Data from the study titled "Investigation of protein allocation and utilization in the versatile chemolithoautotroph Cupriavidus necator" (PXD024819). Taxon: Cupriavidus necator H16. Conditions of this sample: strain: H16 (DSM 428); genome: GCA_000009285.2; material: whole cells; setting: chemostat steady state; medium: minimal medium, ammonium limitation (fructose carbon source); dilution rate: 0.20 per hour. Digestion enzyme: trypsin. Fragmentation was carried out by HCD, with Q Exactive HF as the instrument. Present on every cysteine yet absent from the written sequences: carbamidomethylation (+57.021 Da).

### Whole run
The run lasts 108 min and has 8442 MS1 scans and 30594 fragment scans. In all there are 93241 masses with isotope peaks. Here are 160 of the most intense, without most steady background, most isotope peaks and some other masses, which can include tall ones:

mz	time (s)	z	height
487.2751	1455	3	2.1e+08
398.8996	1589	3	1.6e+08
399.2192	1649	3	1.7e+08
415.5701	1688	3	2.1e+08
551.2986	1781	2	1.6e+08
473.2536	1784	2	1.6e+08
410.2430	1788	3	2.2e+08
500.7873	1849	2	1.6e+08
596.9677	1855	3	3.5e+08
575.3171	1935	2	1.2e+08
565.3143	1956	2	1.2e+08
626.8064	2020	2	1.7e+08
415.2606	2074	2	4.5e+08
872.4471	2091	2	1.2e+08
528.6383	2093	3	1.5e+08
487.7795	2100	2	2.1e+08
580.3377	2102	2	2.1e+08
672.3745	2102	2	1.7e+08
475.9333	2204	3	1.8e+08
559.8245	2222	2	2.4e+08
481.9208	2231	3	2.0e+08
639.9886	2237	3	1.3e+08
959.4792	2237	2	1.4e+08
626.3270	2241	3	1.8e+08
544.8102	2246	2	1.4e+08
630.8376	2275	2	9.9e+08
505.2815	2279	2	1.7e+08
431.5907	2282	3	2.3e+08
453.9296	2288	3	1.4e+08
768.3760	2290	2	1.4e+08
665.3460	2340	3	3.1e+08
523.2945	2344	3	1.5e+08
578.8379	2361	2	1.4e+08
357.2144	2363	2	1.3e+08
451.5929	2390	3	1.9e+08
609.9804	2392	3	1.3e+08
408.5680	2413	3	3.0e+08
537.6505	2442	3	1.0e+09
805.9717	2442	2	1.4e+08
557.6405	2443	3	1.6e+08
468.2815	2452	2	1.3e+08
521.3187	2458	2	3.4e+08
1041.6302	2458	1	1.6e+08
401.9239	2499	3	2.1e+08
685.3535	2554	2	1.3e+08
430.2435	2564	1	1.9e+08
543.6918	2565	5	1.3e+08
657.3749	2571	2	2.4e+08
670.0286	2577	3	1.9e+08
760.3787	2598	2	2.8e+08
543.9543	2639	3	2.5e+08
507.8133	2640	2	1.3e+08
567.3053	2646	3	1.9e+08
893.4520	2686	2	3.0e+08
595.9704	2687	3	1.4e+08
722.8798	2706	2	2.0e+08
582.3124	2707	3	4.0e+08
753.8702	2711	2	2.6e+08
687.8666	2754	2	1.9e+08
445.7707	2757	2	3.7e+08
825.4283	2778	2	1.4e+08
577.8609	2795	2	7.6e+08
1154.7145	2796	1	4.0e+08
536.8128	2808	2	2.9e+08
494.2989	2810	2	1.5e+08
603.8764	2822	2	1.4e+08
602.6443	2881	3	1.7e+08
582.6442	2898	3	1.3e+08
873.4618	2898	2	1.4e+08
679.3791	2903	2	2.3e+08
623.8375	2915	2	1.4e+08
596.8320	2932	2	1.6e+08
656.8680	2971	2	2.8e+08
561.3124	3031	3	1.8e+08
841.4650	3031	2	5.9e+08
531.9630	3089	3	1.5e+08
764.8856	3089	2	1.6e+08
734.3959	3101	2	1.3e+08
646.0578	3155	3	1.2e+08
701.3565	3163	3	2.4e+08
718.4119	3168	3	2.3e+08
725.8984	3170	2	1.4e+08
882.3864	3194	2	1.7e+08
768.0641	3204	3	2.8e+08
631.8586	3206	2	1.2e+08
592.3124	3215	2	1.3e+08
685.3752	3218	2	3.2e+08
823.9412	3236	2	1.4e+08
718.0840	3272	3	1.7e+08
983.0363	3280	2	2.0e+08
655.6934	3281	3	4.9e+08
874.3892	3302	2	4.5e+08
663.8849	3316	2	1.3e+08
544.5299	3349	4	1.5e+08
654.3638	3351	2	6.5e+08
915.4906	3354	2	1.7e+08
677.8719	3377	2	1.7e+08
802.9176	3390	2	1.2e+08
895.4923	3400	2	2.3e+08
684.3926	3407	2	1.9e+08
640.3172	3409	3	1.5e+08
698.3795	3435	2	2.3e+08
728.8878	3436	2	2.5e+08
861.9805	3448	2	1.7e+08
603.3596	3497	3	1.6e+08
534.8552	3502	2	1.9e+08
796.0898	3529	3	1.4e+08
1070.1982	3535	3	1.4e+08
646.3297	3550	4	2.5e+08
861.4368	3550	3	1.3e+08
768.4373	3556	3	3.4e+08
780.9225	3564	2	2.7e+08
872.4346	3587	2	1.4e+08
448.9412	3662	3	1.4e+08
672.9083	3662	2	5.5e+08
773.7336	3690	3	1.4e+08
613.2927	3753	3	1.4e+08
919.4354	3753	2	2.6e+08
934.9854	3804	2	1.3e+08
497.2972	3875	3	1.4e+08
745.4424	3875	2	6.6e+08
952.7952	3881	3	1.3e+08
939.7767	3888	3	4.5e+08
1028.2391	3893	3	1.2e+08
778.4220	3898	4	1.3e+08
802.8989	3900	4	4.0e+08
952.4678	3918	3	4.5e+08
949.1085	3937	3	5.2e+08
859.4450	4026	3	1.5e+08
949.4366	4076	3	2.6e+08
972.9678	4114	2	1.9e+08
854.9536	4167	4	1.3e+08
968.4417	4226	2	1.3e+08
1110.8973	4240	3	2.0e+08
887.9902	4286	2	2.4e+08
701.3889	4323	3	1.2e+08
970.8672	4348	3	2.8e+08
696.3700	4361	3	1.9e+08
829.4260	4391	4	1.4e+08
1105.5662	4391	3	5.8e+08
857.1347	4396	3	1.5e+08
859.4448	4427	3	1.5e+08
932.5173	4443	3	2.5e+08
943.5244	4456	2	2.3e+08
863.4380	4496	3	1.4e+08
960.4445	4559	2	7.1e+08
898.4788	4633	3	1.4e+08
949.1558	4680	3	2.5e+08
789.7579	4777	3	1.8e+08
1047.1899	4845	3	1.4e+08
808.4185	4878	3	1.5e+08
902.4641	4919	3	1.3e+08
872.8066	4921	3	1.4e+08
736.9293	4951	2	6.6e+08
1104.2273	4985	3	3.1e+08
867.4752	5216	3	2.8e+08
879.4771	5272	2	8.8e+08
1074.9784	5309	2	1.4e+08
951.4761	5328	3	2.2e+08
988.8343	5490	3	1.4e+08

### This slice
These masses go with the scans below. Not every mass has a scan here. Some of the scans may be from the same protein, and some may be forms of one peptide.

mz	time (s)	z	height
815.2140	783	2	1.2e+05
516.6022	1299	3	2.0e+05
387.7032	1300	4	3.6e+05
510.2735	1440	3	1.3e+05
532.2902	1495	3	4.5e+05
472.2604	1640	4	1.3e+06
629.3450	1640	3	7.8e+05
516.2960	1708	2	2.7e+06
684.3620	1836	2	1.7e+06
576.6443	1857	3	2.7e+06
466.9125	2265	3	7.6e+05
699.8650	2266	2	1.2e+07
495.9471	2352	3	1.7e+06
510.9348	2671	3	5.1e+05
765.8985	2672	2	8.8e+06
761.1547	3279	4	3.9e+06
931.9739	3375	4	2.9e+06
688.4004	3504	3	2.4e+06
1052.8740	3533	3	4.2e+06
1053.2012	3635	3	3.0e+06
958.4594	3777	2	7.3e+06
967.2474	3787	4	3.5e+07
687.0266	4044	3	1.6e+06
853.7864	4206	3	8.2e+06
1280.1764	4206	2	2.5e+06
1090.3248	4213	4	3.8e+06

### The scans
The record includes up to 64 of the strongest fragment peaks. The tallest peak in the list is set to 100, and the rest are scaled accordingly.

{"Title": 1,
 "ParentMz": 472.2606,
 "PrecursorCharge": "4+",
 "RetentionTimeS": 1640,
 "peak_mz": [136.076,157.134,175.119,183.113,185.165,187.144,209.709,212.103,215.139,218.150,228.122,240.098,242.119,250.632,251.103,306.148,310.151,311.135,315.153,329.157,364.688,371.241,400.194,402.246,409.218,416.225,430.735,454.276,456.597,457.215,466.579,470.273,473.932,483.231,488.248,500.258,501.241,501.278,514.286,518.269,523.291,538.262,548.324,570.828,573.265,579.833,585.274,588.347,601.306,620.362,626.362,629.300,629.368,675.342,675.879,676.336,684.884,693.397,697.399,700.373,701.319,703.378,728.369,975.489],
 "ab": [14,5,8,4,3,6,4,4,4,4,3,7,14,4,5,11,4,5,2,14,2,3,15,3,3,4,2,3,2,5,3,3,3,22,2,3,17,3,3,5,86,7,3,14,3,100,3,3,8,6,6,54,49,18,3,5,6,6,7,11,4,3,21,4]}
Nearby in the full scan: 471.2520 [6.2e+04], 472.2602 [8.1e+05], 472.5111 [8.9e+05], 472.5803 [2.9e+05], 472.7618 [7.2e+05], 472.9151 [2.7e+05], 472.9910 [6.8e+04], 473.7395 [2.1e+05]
Labelled peaks: 175.119 y(1); 675.342 y(7); 416.225 y(8) 2+; 523.291 y(10) 2+; 579.833 y(11) 2+; 629.368 y(12) 2+; 693.397 y(13) 2+; 329.157 b(3); 400.194 b(4); 501.241 b(5); 629.300 b(6); 315.153 b(6) 2+; 728.369 b(7); 364.688 b(7) 2+; 514.286 y(10)-H2O 2+; 570.828 y(11)-H2O 2+; 620.362 y(12)-H2O 2+; 684.884 y(13)-NH3 2+; 483.231 b(5)-H2O; 242.119 b(5)-H2O 2+; 306.148 b(6)-H2O 2+; 601.306 a(6); 700.373 a(7); 187.144 int(LT-CO); 215.139 int(LT); 371.241 int(TLR)
ID: RGDATQVLTLRPGATSSR - 99%
Protein: Probable periplasmic serine endoprotease DegP-like (H16_A2560, Q0K8M8)

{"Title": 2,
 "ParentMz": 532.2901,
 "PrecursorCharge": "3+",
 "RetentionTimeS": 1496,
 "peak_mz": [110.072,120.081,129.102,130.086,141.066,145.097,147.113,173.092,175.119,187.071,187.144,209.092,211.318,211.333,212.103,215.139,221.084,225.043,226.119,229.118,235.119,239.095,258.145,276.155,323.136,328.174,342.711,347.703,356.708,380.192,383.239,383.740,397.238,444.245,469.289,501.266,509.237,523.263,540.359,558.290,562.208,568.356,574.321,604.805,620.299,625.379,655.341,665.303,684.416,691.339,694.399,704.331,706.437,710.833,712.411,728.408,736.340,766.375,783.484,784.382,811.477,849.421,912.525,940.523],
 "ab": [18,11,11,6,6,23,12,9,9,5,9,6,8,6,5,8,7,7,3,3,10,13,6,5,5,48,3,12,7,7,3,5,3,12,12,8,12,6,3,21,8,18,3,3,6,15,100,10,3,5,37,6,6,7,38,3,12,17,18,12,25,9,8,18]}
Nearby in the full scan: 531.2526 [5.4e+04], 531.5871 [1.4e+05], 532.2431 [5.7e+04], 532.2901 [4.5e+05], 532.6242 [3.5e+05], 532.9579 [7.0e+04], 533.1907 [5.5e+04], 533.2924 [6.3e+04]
Labelled peaks: 147.113 y(1); 276.155 y(2); 444.245 y(4); 501.266 y(5); 558.290 y(6); 655.341 y(7); 328.174 y(7) 2+; 784.382 y(8); 469.289 b(5); 568.356 b(6); 625.379 b(7); 712.411 b(8); 356.708 b(8) 2+; 811.477 b(9); 940.523 b(10); 129.102 y(1)-H2O; 130.086 y(1)-NH3; 258.145 y(2)-H2O; 766.375 y(8)-H2O; 694.399 b(8)-H2O; 347.703 b(8)-H2O 2+; 397.238 b(9)-H2O 2+; 540.359 a(6); 684.416 a(8); 783.484 a(9); 912.525 a(10); 212.103 int(PGG); 226.119 int(GPA); 229.118 int(VE); 380.192 int(PGGPA); 509.237 int(PGGPAE)
ID: ARGALVGSVEPGGPAEK - 99%
Protein: Probable periplasmic serine endoprotease DegP-like (H16_A2560, Q0K8M8)

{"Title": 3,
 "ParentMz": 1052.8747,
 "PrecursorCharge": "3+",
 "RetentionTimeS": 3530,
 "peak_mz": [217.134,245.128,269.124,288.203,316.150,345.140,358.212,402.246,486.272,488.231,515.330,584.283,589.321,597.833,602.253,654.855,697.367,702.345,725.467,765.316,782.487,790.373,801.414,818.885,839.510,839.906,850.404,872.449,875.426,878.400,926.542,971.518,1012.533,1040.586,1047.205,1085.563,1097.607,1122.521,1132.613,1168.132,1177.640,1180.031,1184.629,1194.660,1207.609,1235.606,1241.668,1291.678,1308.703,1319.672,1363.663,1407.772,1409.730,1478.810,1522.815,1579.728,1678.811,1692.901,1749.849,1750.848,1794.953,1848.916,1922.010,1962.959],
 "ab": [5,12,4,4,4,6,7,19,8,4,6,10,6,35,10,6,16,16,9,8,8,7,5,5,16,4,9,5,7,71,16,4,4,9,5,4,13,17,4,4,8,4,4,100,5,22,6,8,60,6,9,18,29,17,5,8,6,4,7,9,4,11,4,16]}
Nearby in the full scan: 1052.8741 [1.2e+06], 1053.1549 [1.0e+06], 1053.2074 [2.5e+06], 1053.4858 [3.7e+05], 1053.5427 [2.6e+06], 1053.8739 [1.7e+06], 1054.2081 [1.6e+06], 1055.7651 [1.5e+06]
Labelled peaks: 288.203 y(2); 402.246 y(3); 515.330 y(4); 725.467 y(6); 782.487 y(7); 839.510 y(8); 926.542 y(9); 1040.586 y(10); 1097.607 y(11); 1194.660 y(12); 597.833 y(12) 2+; 1308.703 y(13); 654.855 y(13) 2+; 1407.772 y(14); 1478.810 y(15); 1692.901 y(17); 1922.010 y(19); 602.253 b(6); 765.316 b(7); 878.400 b(8); 488.231 b(9) 2+; 1122.521 b(10); 1235.606 b(11); 1363.663 b(12); 1579.728 b(14); 790.373 b(14) 2+; 1678.811 b(15); 839.906 b(15) 2+; 1749.849 b(16); 875.426 b(16) 2+; 1848.916 b(17); 1962.959 b(18); 1177.640 y(12)-NH3; 589.321 y(12)-NH3 2+; 1291.678 y(13)-NH3; 850.404 a(8); 1207.609 a(11); 1047.205 p-NH3 3+; 217.134 int(PF-CO); 245.128 int(PF); 269.124 int(NPG); 316.150 int(TDV); 345.140 int(QTD); 358.212 int(LPF); 486.272 int(PFIQ); 702.345 int(PFIQTD); 1750.848 b(16) iso1
ID: GRDTGDYLPFIQTDVAVNPGNSGGPLINLR - 99%
Protein: Probable periplasmic serine endoprotease DegP-like (H16_A2560, Q0K8M8)

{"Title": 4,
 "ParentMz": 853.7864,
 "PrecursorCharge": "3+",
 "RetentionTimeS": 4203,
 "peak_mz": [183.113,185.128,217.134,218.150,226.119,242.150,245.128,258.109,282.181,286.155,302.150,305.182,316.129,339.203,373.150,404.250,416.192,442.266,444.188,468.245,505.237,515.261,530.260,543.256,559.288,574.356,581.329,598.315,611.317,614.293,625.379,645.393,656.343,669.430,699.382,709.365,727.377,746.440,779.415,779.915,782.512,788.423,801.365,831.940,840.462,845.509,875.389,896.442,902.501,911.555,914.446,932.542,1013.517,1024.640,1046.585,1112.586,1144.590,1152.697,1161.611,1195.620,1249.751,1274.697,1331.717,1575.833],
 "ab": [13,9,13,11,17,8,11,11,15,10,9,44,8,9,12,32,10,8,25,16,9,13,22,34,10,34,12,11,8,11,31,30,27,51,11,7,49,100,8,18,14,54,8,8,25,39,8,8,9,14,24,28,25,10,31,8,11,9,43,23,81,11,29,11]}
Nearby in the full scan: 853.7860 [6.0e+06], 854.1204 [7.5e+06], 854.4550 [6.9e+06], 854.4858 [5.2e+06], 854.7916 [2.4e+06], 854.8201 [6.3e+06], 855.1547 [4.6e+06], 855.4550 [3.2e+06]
Labelled peaks: 218.150 y(2); 305.182 y(3); 404.250 y(4); 574.356 y(6); 645.393 y(7); 746.440 y(8); 845.509 y(9); 932.542 y(10); 1046.585 y(11); 1161.611 y(12); 1274.697 y(13); 1331.717 y(14); 1575.833 y(16); 788.423 y(16) 2+; 831.940 y(17) 2+; 258.109 b(3); 444.188 b(4); 543.256 b(5); 656.343 b(6); 727.377 b(7); 840.462 b(8); 1144.590 y(12)-NH3; 779.415 y(16)-H2O 2+; 779.915 y(16)-NH3 2+; 709.365 b(7)-H2O; 416.192 a(4); 515.261 a(5); 699.382 a(7); 185.128 int(LA); 217.134 int(PF-CO); 242.150 int(AIG); 245.128 int(PF); 286.155 int(WV); 302.150 int(PFG); 316.129 int(EW); 373.150 int(GEW); 530.260 int(PFGLD)
ID: AGEWVLAIGSPFGLDNSVTAGIVSAK - 99%
Protein: Probable periplasmic serine endoprotease DegP-like (H16_A2560, Q0K8M8)
Further peaks fit a co-eluting peptide: LGVEGEDTLVVTVPGALEIPLALQK [z=3] - 669.430 y(6); 782.512 y(7); 801.365 b(8); 911.555 y(8); 914.446 b(9); 1013.517 b(10); 1024.640 y(9); 1112.586 b(11); 1152.697 y(11); 1249.751 y(12)

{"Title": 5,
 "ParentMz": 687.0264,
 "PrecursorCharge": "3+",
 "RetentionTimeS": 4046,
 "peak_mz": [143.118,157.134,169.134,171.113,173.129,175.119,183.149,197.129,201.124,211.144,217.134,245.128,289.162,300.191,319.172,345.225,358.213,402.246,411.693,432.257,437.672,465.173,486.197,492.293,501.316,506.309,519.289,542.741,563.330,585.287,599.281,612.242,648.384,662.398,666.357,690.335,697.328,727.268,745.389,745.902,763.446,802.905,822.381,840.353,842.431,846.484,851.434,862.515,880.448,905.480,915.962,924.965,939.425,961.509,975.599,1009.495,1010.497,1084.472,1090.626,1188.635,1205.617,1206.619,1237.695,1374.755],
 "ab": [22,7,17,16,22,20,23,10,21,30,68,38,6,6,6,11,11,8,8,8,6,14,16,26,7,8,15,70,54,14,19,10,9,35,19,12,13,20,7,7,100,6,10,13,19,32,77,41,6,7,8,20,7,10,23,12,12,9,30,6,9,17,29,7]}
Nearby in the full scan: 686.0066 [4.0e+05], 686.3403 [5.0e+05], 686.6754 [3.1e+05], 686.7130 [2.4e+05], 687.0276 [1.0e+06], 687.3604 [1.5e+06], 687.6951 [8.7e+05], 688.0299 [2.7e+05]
Labelled peaks: 175.119 y(1); 345.225 y(3); 492.293 y(4); 563.330 y(5); 662.398 y(6); 763.446 y(7); 862.515 y(8); 975.599 y(9); 1090.626 y(10); 1237.695 y(11); 1374.755 y(12); 745.389 y(13) 2+; 802.905 y(14) 2+; 851.434 y(15) 2+; 924.965 y(16) 2+; 211.144 b(2); 358.213 b(3); 822.381 b(7); 411.693 b(7) 2+; 1084.472 b(9); 542.741 b(9) 2+; 599.281 b(10) 2+; 842.431 y(15)-H2O 2+; 915.962 y(16)-H2O 2+; 690.335 b(12)-H2O 2+; 183.149 a(2); 143.118 int(VA-CO); 171.113 int(VA); 173.129 int(VT-CO); 201.124 int(VT); 217.134 int(PF-CO); 245.128 int(PF); 300.191 int(VTV); 465.173 int(PDN[Deamidated]H); 612.242 int(PDN[Deamidated]HF); 727.268 int(PDN[Deamidated]HFD)
ID: IPFPDN[Deamidated]HFDLVTVAFGLR - 98%
Protein: Ubiquinone/menaquinone biosynthesis C-methyltransferase UbiE (ubiE, Q0KEH6)

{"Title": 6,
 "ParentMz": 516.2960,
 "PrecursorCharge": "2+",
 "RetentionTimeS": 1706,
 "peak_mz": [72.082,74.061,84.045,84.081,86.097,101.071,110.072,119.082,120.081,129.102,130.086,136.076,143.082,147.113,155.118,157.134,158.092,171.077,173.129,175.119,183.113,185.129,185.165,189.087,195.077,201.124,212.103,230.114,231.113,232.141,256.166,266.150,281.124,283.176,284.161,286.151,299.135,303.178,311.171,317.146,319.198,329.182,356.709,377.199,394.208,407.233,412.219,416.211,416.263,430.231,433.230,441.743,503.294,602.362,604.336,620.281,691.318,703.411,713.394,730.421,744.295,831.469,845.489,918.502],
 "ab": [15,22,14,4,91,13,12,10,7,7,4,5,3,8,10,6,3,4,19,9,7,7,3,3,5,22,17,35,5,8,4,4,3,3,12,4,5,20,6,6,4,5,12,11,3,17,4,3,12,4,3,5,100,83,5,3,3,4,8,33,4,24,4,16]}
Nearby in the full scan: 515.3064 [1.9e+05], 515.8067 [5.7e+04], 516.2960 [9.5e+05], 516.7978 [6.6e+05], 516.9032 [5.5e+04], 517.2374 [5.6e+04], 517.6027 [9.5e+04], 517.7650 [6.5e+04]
Labelled peaks: 175.119 y(1); 232.141 y(2); 303.178 y(3); 416.263 y(4); 503.294 y(5); 602.362 y(6); 730.421 y(7); 831.469 y(8); 918.502 y(9); 201.124 b(2); 430.231 b(4); 158.092 y(1)-NH3; 286.151 y(3)-NH3; 713.394 y(7)-NH3; 356.709 y(7)-H2O 2+; 407.233 y(8)-H2O 2+; 183.113 b(2)-H2O; 284.161 b(3)-H2O; 412.219 b(4)-H2O; 173.129 a(2); 157.134 int(IA-CO); 171.077 int(ST-H2O); 185.129 int(IA); 189.087 int(ST); 212.103 int(TQ-H2O); 230.114 int(TQ); 299.135 int(STQ-H2O); 311.171 int(TQV-H2O); 317.146 int(STQ); 329.182 int(TQV); 72.082 Imm-V; 74.061 Imm-T; 84.045 Imm-Q-NH3; 86.097 Imm-L/I; 101.071 Imm-Q
ID: LSTQVSIAGR - 99%
Protein: Ribonuclease G (cafA1, Q0KD66)

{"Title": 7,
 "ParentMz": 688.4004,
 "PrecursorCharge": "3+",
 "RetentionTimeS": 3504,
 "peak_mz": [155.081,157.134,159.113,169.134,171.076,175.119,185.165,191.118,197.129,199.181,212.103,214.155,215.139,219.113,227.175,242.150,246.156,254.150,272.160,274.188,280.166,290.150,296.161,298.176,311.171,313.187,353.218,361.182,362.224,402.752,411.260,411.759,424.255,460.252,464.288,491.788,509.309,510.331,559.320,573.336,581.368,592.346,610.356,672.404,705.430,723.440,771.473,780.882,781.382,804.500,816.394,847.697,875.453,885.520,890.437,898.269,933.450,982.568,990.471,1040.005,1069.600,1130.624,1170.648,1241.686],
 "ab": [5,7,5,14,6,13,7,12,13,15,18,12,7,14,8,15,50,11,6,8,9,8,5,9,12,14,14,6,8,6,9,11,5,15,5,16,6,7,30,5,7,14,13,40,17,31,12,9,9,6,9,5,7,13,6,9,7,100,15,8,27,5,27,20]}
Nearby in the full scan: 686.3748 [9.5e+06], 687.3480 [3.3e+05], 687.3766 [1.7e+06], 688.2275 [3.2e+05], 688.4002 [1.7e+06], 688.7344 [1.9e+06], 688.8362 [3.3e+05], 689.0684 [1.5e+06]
Labelled peaks: 175.119 y(1); 246.156 y(2); 361.182 y(3); 460.252 y(4); 559.320 y(5); 280.166 y(5) 2+; 672.404 y(6); 771.473 y(7); 885.520 y(8); 982.568 y(9); 491.788 y(9) 2+; 1069.600 y(10); 1170.648 y(11); 1241.686 y(12); 242.150 b(2); 313.187 b(3); 509.309 b(5); 610.356 b(6); 723.440 b(7); 296.161 b(3)-NH3; 592.346 b(6)-H2O; 705.430 b(7)-H2O; 804.500 b(8)-H2O; 214.155 a(2); 169.134 int(PV-CO); 197.129 int(PV); 212.103 int(PN); 215.139 int(TL); 254.150 int(VAT-H2O); 272.160 int(VAT); 298.176 int(PVT); 311.171 int(PNV); 411.260 int(PVTL); 424.255 int(PNVL); 510.331 int(PVTLV); 581.368 int(PVTLVA)
ID: QLAPVTLVATSPNVLVVDAR - 99%
Protein: Probable extra-cytoplasmic solute receptor (H16_A0337, Q0KET3)

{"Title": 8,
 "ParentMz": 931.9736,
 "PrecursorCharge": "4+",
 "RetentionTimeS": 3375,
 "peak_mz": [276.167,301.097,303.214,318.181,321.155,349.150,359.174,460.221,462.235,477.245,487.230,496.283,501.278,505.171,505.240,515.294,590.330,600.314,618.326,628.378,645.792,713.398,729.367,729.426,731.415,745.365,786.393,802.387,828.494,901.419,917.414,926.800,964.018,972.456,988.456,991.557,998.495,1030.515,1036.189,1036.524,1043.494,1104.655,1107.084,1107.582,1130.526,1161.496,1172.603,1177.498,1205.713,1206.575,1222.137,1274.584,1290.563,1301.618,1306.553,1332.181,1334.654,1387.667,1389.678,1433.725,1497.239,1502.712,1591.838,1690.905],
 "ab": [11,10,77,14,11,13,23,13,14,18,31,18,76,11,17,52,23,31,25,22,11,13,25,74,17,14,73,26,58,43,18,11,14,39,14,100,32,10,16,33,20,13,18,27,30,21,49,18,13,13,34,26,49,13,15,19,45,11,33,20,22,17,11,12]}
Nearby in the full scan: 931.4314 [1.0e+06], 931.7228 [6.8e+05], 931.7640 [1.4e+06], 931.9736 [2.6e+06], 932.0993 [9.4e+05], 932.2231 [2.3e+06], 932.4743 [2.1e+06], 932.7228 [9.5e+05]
Labelled peaks: 303.214 y(2); 515.294 y(4); 628.378 y(5); 729.426 y(6); 828.494 y(7); 991.557 y(8); 496.283 y(8) 2+; 1591.838 y(14); 1690.905 y(15); 964.018 y(17) 2+; 1107.084 y(20) 2+; 1172.603 y(21) 2+; 1222.137 y(22) 2+; 1332.181 y(24) 2+; 926.800 y(25) 3+; 1497.239 y(27) 2+; 998.495 y(27) 3+; 1036.189 y(28) 3+; 505.240 b(6); 618.326 b(7); 731.415 b(8); 487.230 b(6)-H2O; 600.314 b(7)-H2O; 713.398 b(8)-H2O; 1301.618 b(26)-H2O 2+; 477.245 a(6); 590.330 a(7); 318.181 int(GFI); 349.150 int(GSGF); 1036.524 y(28) 3+ iso1; 1107.582 y(20) 2+ iso1
ID: GVGSGFIISQDGYVMTNAHVVADAETIYVTLPDKR picked at isotope +1 - 99%
Protein: Probable periplasmic serine endoprotease DegP-like (H16_A2560, Q0K8M8)

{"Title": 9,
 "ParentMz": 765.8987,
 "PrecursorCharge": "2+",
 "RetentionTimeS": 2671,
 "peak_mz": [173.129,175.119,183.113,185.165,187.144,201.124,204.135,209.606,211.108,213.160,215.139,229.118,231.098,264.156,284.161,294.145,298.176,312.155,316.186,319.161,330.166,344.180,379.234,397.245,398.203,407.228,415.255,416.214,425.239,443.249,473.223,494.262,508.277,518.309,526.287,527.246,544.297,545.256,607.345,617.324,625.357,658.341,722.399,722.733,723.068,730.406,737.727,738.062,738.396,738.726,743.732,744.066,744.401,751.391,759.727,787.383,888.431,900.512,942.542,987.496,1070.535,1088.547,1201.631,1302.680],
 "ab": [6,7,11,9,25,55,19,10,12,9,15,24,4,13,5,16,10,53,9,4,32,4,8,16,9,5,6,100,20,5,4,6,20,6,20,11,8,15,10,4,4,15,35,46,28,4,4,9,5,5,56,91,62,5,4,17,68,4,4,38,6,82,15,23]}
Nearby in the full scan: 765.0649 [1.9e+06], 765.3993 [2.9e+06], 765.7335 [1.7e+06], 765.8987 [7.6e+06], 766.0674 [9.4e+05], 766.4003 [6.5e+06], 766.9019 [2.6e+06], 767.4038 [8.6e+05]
Labelled peaks: 204.135 y(2); 319.161 y(3); 416.214 y(4); 545.256 y(5); 658.341 y(6); 787.383 y(7); 888.431 y(8); 987.496 y(9); 1088.547 y(10); 1201.631 y(11); 1302.680 y(12); 229.118 b(2); 330.166 b(3); 443.249 b(4); 544.297 b(5); 398.203 y(4)-H2O; 527.246 y(5)-H2O; 1070.535 y(10)-H2O; 211.108 b(2)-H2O; 312.155 b(3)-H2O; 425.239 b(4)-H2O; 526.287 b(5)-H2O; 625.357 b(6)-H2O; 201.124 a(2); 415.255 a(4); 187.144 int(TI-CO); 215.139 int(TI); 231.098 int(TE); 298.176 int(TIT-H2O); 316.186 int(TIT); 344.180 int(TEL); 473.223 int(TELE)
ID: EVTITVTELEPDGK - 99%
Protein: Probable periplasmic serine endoprotease DegP-like (H16_A2560, Q0K8M8)

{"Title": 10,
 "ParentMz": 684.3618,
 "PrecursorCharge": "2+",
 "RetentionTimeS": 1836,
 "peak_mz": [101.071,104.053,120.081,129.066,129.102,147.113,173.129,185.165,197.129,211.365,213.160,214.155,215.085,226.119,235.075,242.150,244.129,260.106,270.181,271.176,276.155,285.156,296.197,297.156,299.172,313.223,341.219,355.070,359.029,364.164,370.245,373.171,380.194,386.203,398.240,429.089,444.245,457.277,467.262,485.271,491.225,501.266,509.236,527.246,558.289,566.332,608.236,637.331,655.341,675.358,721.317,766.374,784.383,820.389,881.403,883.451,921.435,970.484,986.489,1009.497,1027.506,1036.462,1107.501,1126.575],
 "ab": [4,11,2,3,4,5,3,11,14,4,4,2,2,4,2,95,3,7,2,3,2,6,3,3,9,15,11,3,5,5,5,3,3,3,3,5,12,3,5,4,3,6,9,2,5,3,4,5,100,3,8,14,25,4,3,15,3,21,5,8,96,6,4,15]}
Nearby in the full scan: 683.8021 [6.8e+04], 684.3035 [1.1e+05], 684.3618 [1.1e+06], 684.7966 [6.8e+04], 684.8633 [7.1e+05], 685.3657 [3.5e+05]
Relative to scan 2, this peptide measures about 227.14 Da lighter. Recurring here: that scan's y(1), y(2), y(4), y(5), y(6), y(7) and y(8). Moved by the same mass: scan 2's b(5) to 242.150 (b(3) here), b(6) to 341.219 (b(4) here), b(7) to 398.240 (b(5) here), b(8) to 485.271 (b(6) here).
Labelled peaks: 147.113 y(1); 276.155 y(2); 444.245 y(4); 501.266 y(5); 558.289 y(6); 655.341 y(7); 784.383 y(8); 883.451 y(9); 970.484 y(10); 1027.506 y(11); 1126.575 y(12); 129.066 b(2); 242.150 b(3); 341.219 b(4); 398.240 b(5); 485.271 b(6); 129.102 y(1)-H2O; 637.331 y(7)-H2O; 766.374 y(8)-H2O; 1009.497 y(11)-H2O; 467.262 b(6)-H2O; 566.332 b(7)-H2O; 101.071 a(2); 214.155 a(3); 313.223 a(4); 370.245 a(5); 457.277 a(6); 675.358 p-H2O 2+; 185.165 int(LV-CO); 213.160 int(LV); 226.119 int(GPA); 244.129 int(VGS); 270.181 int(LVG); 373.171 int(GSVE); 380.194 int(PGGPA); 509.236 int(PGGPAE)
ID: GALVGSVEPGGPAEK - 99%
Protein: Probable periplasmic serine endoprotease DegP-like (H16_A2560, Q0K8M8)

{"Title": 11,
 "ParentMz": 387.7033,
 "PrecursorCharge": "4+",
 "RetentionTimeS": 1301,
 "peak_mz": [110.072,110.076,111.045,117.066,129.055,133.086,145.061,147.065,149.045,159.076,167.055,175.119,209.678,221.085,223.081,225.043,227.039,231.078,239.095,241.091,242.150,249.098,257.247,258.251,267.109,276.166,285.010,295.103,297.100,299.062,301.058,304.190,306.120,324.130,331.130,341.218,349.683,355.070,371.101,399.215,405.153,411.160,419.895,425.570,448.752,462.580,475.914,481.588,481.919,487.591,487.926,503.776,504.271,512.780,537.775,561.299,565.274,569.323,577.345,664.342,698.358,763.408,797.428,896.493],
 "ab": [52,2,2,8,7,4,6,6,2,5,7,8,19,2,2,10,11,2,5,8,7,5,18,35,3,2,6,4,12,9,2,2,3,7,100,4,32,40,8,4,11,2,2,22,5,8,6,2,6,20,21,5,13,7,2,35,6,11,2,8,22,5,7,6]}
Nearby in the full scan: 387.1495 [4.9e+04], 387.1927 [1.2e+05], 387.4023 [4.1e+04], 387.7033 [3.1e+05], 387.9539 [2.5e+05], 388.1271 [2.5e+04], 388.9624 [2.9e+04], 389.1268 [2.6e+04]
Labelled peaks: 175.119 y(1); 276.166 y(2); 561.299 y(5); 698.358 y(6); 349.683 y(6) 2+; 797.428 y(7); 399.215 y(7) 2+; 896.493 y(8); 448.752 y(8) 2+; 512.780 y(9) 2+; 569.323 y(10) 2+; 425.570 y(11) 3+; 487.591 y(13) 3+; 145.061 b(2); 411.160 b(4); 503.776 y(9)-H2O 2+; 117.066 a(2); 306.120 int(GEH-H2O); 324.130 int(GEH); 341.218 int(LQV); 110.072 Imm-H; 487.926 y(13) 3+ iso1
ID: SGEHLQVVHGDITR - 99%
Protein: Macro domain-containing protein in gbd 3'region (Q44020)

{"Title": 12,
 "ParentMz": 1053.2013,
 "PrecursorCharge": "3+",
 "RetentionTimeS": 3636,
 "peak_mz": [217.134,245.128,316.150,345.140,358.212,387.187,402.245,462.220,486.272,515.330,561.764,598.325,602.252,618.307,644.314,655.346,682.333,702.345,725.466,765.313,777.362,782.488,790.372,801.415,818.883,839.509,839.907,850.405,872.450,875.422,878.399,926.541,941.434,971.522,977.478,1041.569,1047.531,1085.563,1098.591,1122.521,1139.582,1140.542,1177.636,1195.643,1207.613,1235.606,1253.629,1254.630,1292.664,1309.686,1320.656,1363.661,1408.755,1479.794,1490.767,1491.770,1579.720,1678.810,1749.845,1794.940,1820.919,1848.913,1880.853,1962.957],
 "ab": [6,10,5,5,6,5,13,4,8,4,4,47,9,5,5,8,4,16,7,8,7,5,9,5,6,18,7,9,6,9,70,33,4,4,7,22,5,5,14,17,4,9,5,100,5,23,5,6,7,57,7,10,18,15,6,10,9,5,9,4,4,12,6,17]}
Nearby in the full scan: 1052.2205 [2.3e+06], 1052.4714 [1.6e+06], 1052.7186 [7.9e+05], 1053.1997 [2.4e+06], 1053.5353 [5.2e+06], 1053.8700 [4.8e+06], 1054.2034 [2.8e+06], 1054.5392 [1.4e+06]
Compared with scan 3, the neutral mass is about 0.98 Da heavier. Recurring here: scan 3's b(17), b(18), y(3), y(4), y(6), y(7), y(8) and y(9). Moved by the same mass, divided by the ion's charge: scan 3's y(10) to 1041.569, y(11) to 1098.591, y(12) to 1195.643, y(12) 2+ to 598.325, y(13) to 1309.686.
Labelled peaks: 402.245 y(3); 515.330 y(4); 725.466 y(6); 782.488 y(7); 839.509 y(8); 926.541 y(9); 1041.569 y(10); 1098.591 y(11); 1195.643 y(12); 598.325 y(12) 2+; 1309.686 y(13); 655.346 y(13) 2+; 1408.755 y(14); 1479.794 y(15); 1794.940 y(18); 602.252 b(6); 765.313 b(7); 878.399 b(8); 1122.521 b(10); 561.764 b(10) 2+; 1235.606 b(11); 618.307 b(11) 2+; 1363.661 b(12); 682.333 b(12) 2+; 790.372 b(14) 2+; 1678.810 b(15); 839.907 b(15) 2+; 1749.845 b(16); 875.422 b(16) 2+; 1848.913 b(17); 1962.957 b(18); 1177.636 y(12)-H2O; 1292.664 y(13)-NH3; 850.405 a(8); 1207.613 a(11); 1820.919 a(17); 1047.531 p-NH3 3+; 217.134 int(PF-CO); 245.128 int(PF); 316.150 int(TDV); 345.140 int(QTD); 358.212 int(LPF); 387.187 int(TDVA); 486.272 int(PFIQ); 702.345 int(PFIQTD)
ID: GRDTGDYLPFIQTDVAVNPGN[Deamidated]SGGPLINLR - 99%
Protein: Probable periplasmic serine endoprotease DegP-like (H16_A2560, Q0K8M8)

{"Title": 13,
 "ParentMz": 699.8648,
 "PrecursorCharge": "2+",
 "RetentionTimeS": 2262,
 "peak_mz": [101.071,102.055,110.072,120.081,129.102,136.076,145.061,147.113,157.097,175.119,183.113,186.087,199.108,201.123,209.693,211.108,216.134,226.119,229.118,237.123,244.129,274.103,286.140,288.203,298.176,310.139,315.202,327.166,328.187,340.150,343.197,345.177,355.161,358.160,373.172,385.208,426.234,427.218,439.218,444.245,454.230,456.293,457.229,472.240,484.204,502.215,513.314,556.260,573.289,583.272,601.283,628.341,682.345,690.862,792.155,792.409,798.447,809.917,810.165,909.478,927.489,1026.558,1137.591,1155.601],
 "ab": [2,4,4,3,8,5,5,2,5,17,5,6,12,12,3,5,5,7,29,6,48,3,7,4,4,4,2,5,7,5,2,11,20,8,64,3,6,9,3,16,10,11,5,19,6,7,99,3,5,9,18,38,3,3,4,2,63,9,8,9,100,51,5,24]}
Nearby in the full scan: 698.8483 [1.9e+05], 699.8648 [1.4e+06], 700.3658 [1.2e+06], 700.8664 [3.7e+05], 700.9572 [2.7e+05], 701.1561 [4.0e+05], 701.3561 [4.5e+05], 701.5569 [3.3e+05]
Labelled peaks: 175.119 y(1); 288.203 y(2); 456.293 y(4); 513.314 y(5); 628.341 y(6); 798.447 y(8); 927.489 y(9); 1026.558 y(10); 1155.601 y(11); 145.061 b(2); 244.129 b(3); 373.172 b(4); 472.240 b(5); 601.283 b(6); 909.478 y(9)-H2O; 1137.591 y(11)-H2O; 226.119 b(3)-H2O; 355.161 b(4)-H2O; 454.230 b(5)-H2O; 583.272 b(6)-H2O; 682.345 b(7)-H2O; 216.134 a(3); 345.177 a(4); 444.245 a(5); 573.289 a(6); 690.862 p-H2O 2+; 129.102 int(GV-CO); 157.097 int(GV); 201.123 int(VE-CO); 211.108 int(VE-H2O); 229.118 int(VE); 286.140 int(GVE); 328.187 int(VEV); 340.150 int(EVE-H2O); 358.160 int(EVE); 385.208 int(GVEV); 457.229 int(VEVE); 102.055 Imm-E
ID: SGVEVEVADGPALR - 99%
Protein: Probable periplasmic serine endoprotease DegP-like (H16_A2560, Q0K8M8)

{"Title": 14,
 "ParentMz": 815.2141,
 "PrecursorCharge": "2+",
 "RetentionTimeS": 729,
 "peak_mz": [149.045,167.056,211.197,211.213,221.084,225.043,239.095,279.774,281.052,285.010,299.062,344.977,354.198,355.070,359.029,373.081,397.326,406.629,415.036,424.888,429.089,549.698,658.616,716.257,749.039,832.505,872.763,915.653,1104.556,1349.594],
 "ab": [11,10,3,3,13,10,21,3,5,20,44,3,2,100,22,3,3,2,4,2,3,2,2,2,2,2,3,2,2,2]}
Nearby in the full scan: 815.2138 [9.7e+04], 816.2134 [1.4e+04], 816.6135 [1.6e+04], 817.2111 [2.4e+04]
Labelled peaks: nothing assigned
ID: unidentified

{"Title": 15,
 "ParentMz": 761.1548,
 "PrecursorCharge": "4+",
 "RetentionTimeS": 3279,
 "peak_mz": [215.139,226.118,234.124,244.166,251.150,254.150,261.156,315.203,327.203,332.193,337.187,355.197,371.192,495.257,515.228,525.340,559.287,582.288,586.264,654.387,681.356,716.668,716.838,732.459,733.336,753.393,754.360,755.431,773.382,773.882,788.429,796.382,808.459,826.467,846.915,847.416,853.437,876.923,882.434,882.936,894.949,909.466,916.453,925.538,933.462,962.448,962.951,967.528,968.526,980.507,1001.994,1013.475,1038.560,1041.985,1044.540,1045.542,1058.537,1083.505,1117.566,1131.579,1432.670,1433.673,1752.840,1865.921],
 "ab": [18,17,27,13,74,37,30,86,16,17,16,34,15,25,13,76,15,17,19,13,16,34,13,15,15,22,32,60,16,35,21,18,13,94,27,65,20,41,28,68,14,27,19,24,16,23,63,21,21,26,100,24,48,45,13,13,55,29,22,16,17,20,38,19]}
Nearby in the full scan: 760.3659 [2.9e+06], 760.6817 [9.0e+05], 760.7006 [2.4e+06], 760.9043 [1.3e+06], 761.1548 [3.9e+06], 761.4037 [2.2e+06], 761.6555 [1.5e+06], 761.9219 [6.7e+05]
Labelled peaks: 315.203 y(3); 525.340 y(5); 654.387 y(6); 755.431 y(7); 826.467 y(8); 925.538 y(9); 251.150 b(2); 754.360 b(6); 853.437 b(7); 894.949 b(15) 2+; 1001.994 b(17) 2+; 1058.537 b(18) 2+; 909.466 b(24) 3+; 808.459 y(8)-H2O; 968.526 y(18)-H2O 2+
ID: IHPWYGVFSPVRGEYVDLVATEPLPAK picked at isotope +1 - 90%
Protein: Class I SAM-dependent methyltransferase (hemK1, Q0K7E3)

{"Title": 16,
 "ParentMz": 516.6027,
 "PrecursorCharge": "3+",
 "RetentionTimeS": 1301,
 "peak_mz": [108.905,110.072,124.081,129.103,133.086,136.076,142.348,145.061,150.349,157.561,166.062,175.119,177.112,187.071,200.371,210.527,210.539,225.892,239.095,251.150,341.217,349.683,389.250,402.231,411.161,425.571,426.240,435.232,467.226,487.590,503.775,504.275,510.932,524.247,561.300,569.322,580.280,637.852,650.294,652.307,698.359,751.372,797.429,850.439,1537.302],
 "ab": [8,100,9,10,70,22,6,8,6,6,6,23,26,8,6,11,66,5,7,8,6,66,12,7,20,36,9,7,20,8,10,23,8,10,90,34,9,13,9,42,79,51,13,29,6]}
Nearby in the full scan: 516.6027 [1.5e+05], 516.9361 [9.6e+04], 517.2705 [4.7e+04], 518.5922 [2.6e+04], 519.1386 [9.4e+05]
The same neutral mass as scan 11, in a different charge state and at about the same time. The peaks in common include scan 11's y(1), y(5), y(6), y(6) 2+, y(7), y(10) 2+, y(11) 3+ and y(13) 3+.
Labelled peaks: 175.119 y(1); 389.250 y(3); 504.275 y(4); 561.300 y(5); 698.359 y(6); 349.683 y(6) 2+; 797.429 y(7); 569.322 y(10) 2+; 637.852 y(11) 2+; 425.571 y(11) 3+; 487.590 y(13) 3+; 145.061 b(2); 411.161 b(4); 524.247 b(5); 652.307 b(6); 751.372 b(7); 850.439 b(8); 580.280 b(11) 2+; 503.775 y(9)-H2O 2+; 510.932 p-NH3 3+; 187.071 int(GE); 251.150 int(HL); 341.217 int(LQV); 110.072 Imm-H
ID: SGEHLQVVHGDITR - 99%
Protein: Macro domain-containing protein in gbd 3'region (Q44020)

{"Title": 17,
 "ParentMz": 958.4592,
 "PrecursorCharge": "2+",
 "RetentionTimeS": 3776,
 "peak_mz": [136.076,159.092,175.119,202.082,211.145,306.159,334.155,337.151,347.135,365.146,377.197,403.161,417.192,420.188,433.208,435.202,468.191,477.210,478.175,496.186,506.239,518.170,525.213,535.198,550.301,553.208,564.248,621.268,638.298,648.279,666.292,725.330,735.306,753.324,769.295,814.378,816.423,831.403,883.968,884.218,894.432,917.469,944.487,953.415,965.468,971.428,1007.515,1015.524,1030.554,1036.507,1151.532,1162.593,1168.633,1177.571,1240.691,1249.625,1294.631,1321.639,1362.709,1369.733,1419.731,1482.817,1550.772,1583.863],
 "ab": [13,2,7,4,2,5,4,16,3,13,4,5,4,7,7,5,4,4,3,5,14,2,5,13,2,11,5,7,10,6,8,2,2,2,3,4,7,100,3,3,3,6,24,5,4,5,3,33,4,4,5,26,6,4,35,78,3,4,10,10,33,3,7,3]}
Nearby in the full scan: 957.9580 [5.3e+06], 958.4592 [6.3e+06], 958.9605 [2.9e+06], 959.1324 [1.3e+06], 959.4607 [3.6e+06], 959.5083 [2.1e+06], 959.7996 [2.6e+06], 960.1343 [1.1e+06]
Labelled peaks: 175.119 y(1); 306.159 y(2); 377.197 y(3); 506.239 y(4); 621.268 y(5); 831.403 y(7); 944.487 y(8); 1015.524 y(9); 1162.593 y(10); 1249.625 y(11); 1362.709 y(12); 1419.731 y(13); 1550.772 y(14); 202.082 b(3); 365.146 b(4); 496.186 b(5); 553.208 b(6); 666.292 b(7); 753.324 b(8); 971.428 b(10); 814.378 y(7)-NH3; 347.135 b(4)-H2O; 478.175 b(5)-H2O; 535.198 b(6)-H2O; 648.279 b(7)-H2O; 735.306 b(8)-H2O; 953.415 b(10)-H2O; 337.151 a(4); 468.191 a(5); 525.213 a(6); 638.298 a(7); 725.330 a(8); 211.145 int(IP); 136.076 Imm-Y
ID: SGGYMGISFAIPIDEAMR picked at isotope +1 - 99%
Protein: Probable periplasmic serine endoprotease DegP-like (H16_A2560, Q0K8M8)

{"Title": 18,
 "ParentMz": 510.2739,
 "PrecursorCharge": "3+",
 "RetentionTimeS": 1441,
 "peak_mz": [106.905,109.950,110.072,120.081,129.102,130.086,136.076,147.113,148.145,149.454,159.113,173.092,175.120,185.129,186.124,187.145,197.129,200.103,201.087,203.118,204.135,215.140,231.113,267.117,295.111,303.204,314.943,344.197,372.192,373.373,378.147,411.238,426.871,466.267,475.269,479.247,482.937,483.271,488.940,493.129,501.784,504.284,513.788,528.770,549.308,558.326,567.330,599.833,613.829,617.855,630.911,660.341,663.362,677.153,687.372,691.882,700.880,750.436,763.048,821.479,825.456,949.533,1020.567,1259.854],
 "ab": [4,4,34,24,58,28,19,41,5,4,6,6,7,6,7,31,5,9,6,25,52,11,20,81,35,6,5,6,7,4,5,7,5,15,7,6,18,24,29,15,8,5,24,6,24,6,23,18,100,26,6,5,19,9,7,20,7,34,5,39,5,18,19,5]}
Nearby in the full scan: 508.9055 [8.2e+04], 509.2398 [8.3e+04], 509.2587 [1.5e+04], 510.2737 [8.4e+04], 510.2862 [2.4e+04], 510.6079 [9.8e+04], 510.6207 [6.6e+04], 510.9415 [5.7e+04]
Labelled peaks: 147.113 y(1); 750.436 y(7); 821.479 y(8); 411.238 y(8) 2+; 949.533 y(9); 475.269 y(9) 2+; 1020.567 y(10); 567.330 y(11) 2+; 617.855 y(12) 2+; 295.111 b(2); 129.102 y(1)-H2O; 130.086 y(1)-NH3; 231.113 b(2)-CH4SO; 378.147 b(3)-H2O; 267.117 a(2); 488.940 p-CH4SO 3+; 110.072 Imm-H; 120.081 Imm-F
ID: M[Oxidation]FTIAQAGVRPGHK - 98%
Protein: Ubiquinone/menaquinone biosynthesis C-methyltransferase UbiE (ubiE, Q0KEH6)

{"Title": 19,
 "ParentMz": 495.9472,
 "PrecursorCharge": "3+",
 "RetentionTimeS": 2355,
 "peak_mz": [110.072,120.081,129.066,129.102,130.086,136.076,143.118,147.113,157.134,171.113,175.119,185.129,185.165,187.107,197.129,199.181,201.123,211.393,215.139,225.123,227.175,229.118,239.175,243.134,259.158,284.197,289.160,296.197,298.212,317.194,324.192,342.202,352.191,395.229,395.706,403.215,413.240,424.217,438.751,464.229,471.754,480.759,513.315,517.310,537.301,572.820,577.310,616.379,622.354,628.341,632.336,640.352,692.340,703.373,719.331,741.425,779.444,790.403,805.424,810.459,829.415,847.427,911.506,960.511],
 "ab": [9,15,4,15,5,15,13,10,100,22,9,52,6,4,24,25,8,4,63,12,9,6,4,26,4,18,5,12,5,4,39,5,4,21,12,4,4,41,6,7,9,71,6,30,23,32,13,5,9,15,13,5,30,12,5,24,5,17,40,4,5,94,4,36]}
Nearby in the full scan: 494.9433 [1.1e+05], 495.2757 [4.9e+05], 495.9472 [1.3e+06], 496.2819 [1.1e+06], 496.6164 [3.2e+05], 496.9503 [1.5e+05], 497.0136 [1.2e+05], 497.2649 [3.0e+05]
Labelled peaks: 147.113 y(1); 517.310 y(4); 259.158 y(4) 2+; 632.336 y(5); 703.373 y(6); 352.191 y(6) 2+; 790.403 y(7); 395.706 y(7) 2+; 847.427 y(8); 424.217 y(8) 2+; 960.511 y(9); 480.759 y(9) 2+; 537.301 y(10) 2+; 572.820 y(11) 2+; 622.354 y(12) 2+; 243.134 b(2); 342.202 b(3); 413.240 b(4); 129.102 y(1)-H2O; 130.086 y(1)-NH3; 829.415 y(8)-H2O; 471.754 y(9)-H2O 2+; 225.123 b(2)-H2O; 324.192 b(3)-H2O; 395.229 b(4)-H2O; 215.139 a(2); 143.118 int(VA-CO); 157.134 int(AI-CO); 171.113 int(VA); 185.129 int(AI); 199.181 int(II-CO); 227.175 int(II); 284.197 int(LVA); 298.212 int(AII)
ID: ELVAIIGSADVRDK - 99%
Protein: Probable extra-cytoplasmic solute receptor (H16_A0337, Q0KET3)

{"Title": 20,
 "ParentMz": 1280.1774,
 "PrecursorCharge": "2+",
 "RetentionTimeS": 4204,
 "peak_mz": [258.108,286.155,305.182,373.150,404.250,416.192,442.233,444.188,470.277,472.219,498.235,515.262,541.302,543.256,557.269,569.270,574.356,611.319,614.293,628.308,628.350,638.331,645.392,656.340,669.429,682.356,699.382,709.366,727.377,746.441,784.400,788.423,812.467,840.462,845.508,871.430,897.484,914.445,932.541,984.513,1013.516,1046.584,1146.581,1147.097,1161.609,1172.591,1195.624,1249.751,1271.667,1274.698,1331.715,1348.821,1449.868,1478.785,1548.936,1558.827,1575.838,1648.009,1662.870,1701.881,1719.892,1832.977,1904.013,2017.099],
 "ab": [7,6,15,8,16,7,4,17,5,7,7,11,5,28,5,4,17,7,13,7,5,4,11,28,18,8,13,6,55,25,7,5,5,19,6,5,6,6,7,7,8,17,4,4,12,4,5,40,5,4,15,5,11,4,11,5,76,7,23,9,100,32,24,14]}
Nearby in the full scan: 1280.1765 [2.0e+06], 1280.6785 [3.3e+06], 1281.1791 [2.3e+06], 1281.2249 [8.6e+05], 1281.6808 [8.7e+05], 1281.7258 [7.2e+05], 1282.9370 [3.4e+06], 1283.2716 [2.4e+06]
The same neutral mass as scan 4, in a different charge state and at about the same time. Recurring here: that scan's y(9), y(10), y(11), y(12), y(13), y(14), y(16) and y(16) 2+.
Labelled peaks: 305.182 y(3); 404.250 y(4); 574.356 y(6); 645.392 y(7); 746.441 y(8); 845.508 y(9); 932.541 y(10); 1046.584 y(11); 1161.609 y(12); 1274.698 y(13); 1331.715 y(14); 1478.785 y(15); 1575.838 y(16); 788.423 y(16) 2+; 1662.870 y(17); 1719.892 y(18); 1832.977 y(19); 1904.013 y(20); 2017.099 y(21); 258.108 b(3); 444.188 b(4); 543.256 b(5); 656.340 b(6); 727.377 b(7); 840.462 b(8); 897.484 b(9); 984.513 b(10); 1701.881 y(18)-H2O; 638.331 b(6)-H2O; 709.366 b(7)-H2O; 416.192 a(4); 515.262 a(5); 699.382 a(7); 812.467 a(8); 1271.667 p-NH3 2+; 286.155 int(WV); 373.150 int(GEW); 470.277 int(WVLA); 472.219 int(GEWV)
ID: AGEWVLAIGSPFGLDNSVTAGIVSAK - 99%
Protein: Probable periplasmic serine endoprotease DegP-like (H16_A2560, Q0K8M8)

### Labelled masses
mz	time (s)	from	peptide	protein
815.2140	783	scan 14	unknown	-
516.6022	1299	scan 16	SGEHLQVVHGDITR	Macro domain-containing protein in gbd 3'region (Q44020)
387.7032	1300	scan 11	SGEHLQVVHGDITR	Macro domain-containing protein in gbd 3'region (Q44020)
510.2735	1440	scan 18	M[Oxidation]FTIAQAGVRPGHK	ubiE
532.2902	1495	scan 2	ARGALVGSVEPGGPAEK	Probable periplasmic serine endoprotease DegP-like (Q0K8M8)
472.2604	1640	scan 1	RGDATQVLTLRPGATSSR	Probable periplasmic serine endoprotease DegP-like (Q0K8M8)
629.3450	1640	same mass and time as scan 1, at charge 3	RGDATQVLTLRPGATSSR	Probable periplasmic serine endoprotease DegP-like (Q0K8M8)
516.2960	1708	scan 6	LSTQVSIAGR	cafA1
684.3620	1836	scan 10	GALVGSVEPGGPAEK	Probable periplasmic serine endoprotease DegP-like (Q0K8M8)
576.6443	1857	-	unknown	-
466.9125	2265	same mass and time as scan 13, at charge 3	SGVEVEVADGPALR	Probable periplasmic serine endoprotease DegP-like (Q0K8M8)
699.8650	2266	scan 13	SGVEVEVADGPALR	Probable periplasmic serine endoprotease DegP-like (Q0K8M8)
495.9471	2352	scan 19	ELVAIIGSADVRDK	Probable extra-cytoplasmic solute receptor (Q0KET3)
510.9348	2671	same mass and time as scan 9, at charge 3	EVTITVTELEPDGK	Probable periplasmic serine endoprotease DegP-like (Q0K8M8)
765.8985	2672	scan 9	EVTITVTELEPDGK	Probable periplasmic serine endoprotease DegP-like (Q0K8M8)
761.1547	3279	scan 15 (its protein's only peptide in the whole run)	IHPWYGVFSPVRGEYVDLVATEPLPAK picked at isotope +1	hemK1 (rests on one peptide)
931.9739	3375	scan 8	GVGSGFIISQDGYVMTNAHVVADAETIYVTLPDKR picked at isotope +1	Probable periplasmic serine endoprotease DegP-like (Q0K8M8)
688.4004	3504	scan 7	QLAPVTLVATSPNVLVVDAR	Probable extra-cytoplasmic solute receptor (Q0KET3)
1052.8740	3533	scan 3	GRDTGDYLPFIQTDVAVNPGNSGGPLINLR	Probable periplasmic serine endoprotease DegP-like (Q0K8M8)
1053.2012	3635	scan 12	GRDTGDYLPFIQTDVAVNPGN[Deamidated]SGGPLINLR	Probable periplasmic serine endoprotease DegP-like (Q0K8M8)
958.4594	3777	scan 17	SGGYMGISFAIPIDEAMR picked at isotope +1	Probable periplasmic serine endoprotease DegP-like (Q0K8M8)
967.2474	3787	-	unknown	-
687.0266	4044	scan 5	IPFPDN[Deamidated]HFDLVTVAFGLR	ubiE
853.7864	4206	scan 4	AGEWVLAIGSPFGLDNSVTAGIVSAK	Probable periplasmic serine endoprotease DegP-like (Q0K8M8)
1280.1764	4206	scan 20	AGEWVLAIGSPFGLDNSVTAGIVSAK	Probable periplasmic serine endoprotease DegP-like (Q0K8M8)
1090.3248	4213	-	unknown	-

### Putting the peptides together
- Scans 1, 2, 3, 4, 8, 9, 10, 12, 13, 17 and 20: 9 peptides of Probable periplasmic serine endoprotease DegP-like (H16_A2560, Q0K8M8). These scans cover residues 109-143, 181-236, 250-267, 303-319, 367-380, 422-435 and 477-494 of its 494 residues.
- Scans 5 and 18: 2 peptides of Ubiquinone/menaquinone biosynthesis C-methyltransferase UbiE (ubiE, Q0KEH6). These scans cover residues 48-61 and 120-137 of its 243 residues.
- Scans 7 and 19: 2 peptides of Probable extra-cytoplasmic solute receptor (H16_A0337, Q0KET3). These scans cover residues 116-135 and 273-286 of its 325 residues.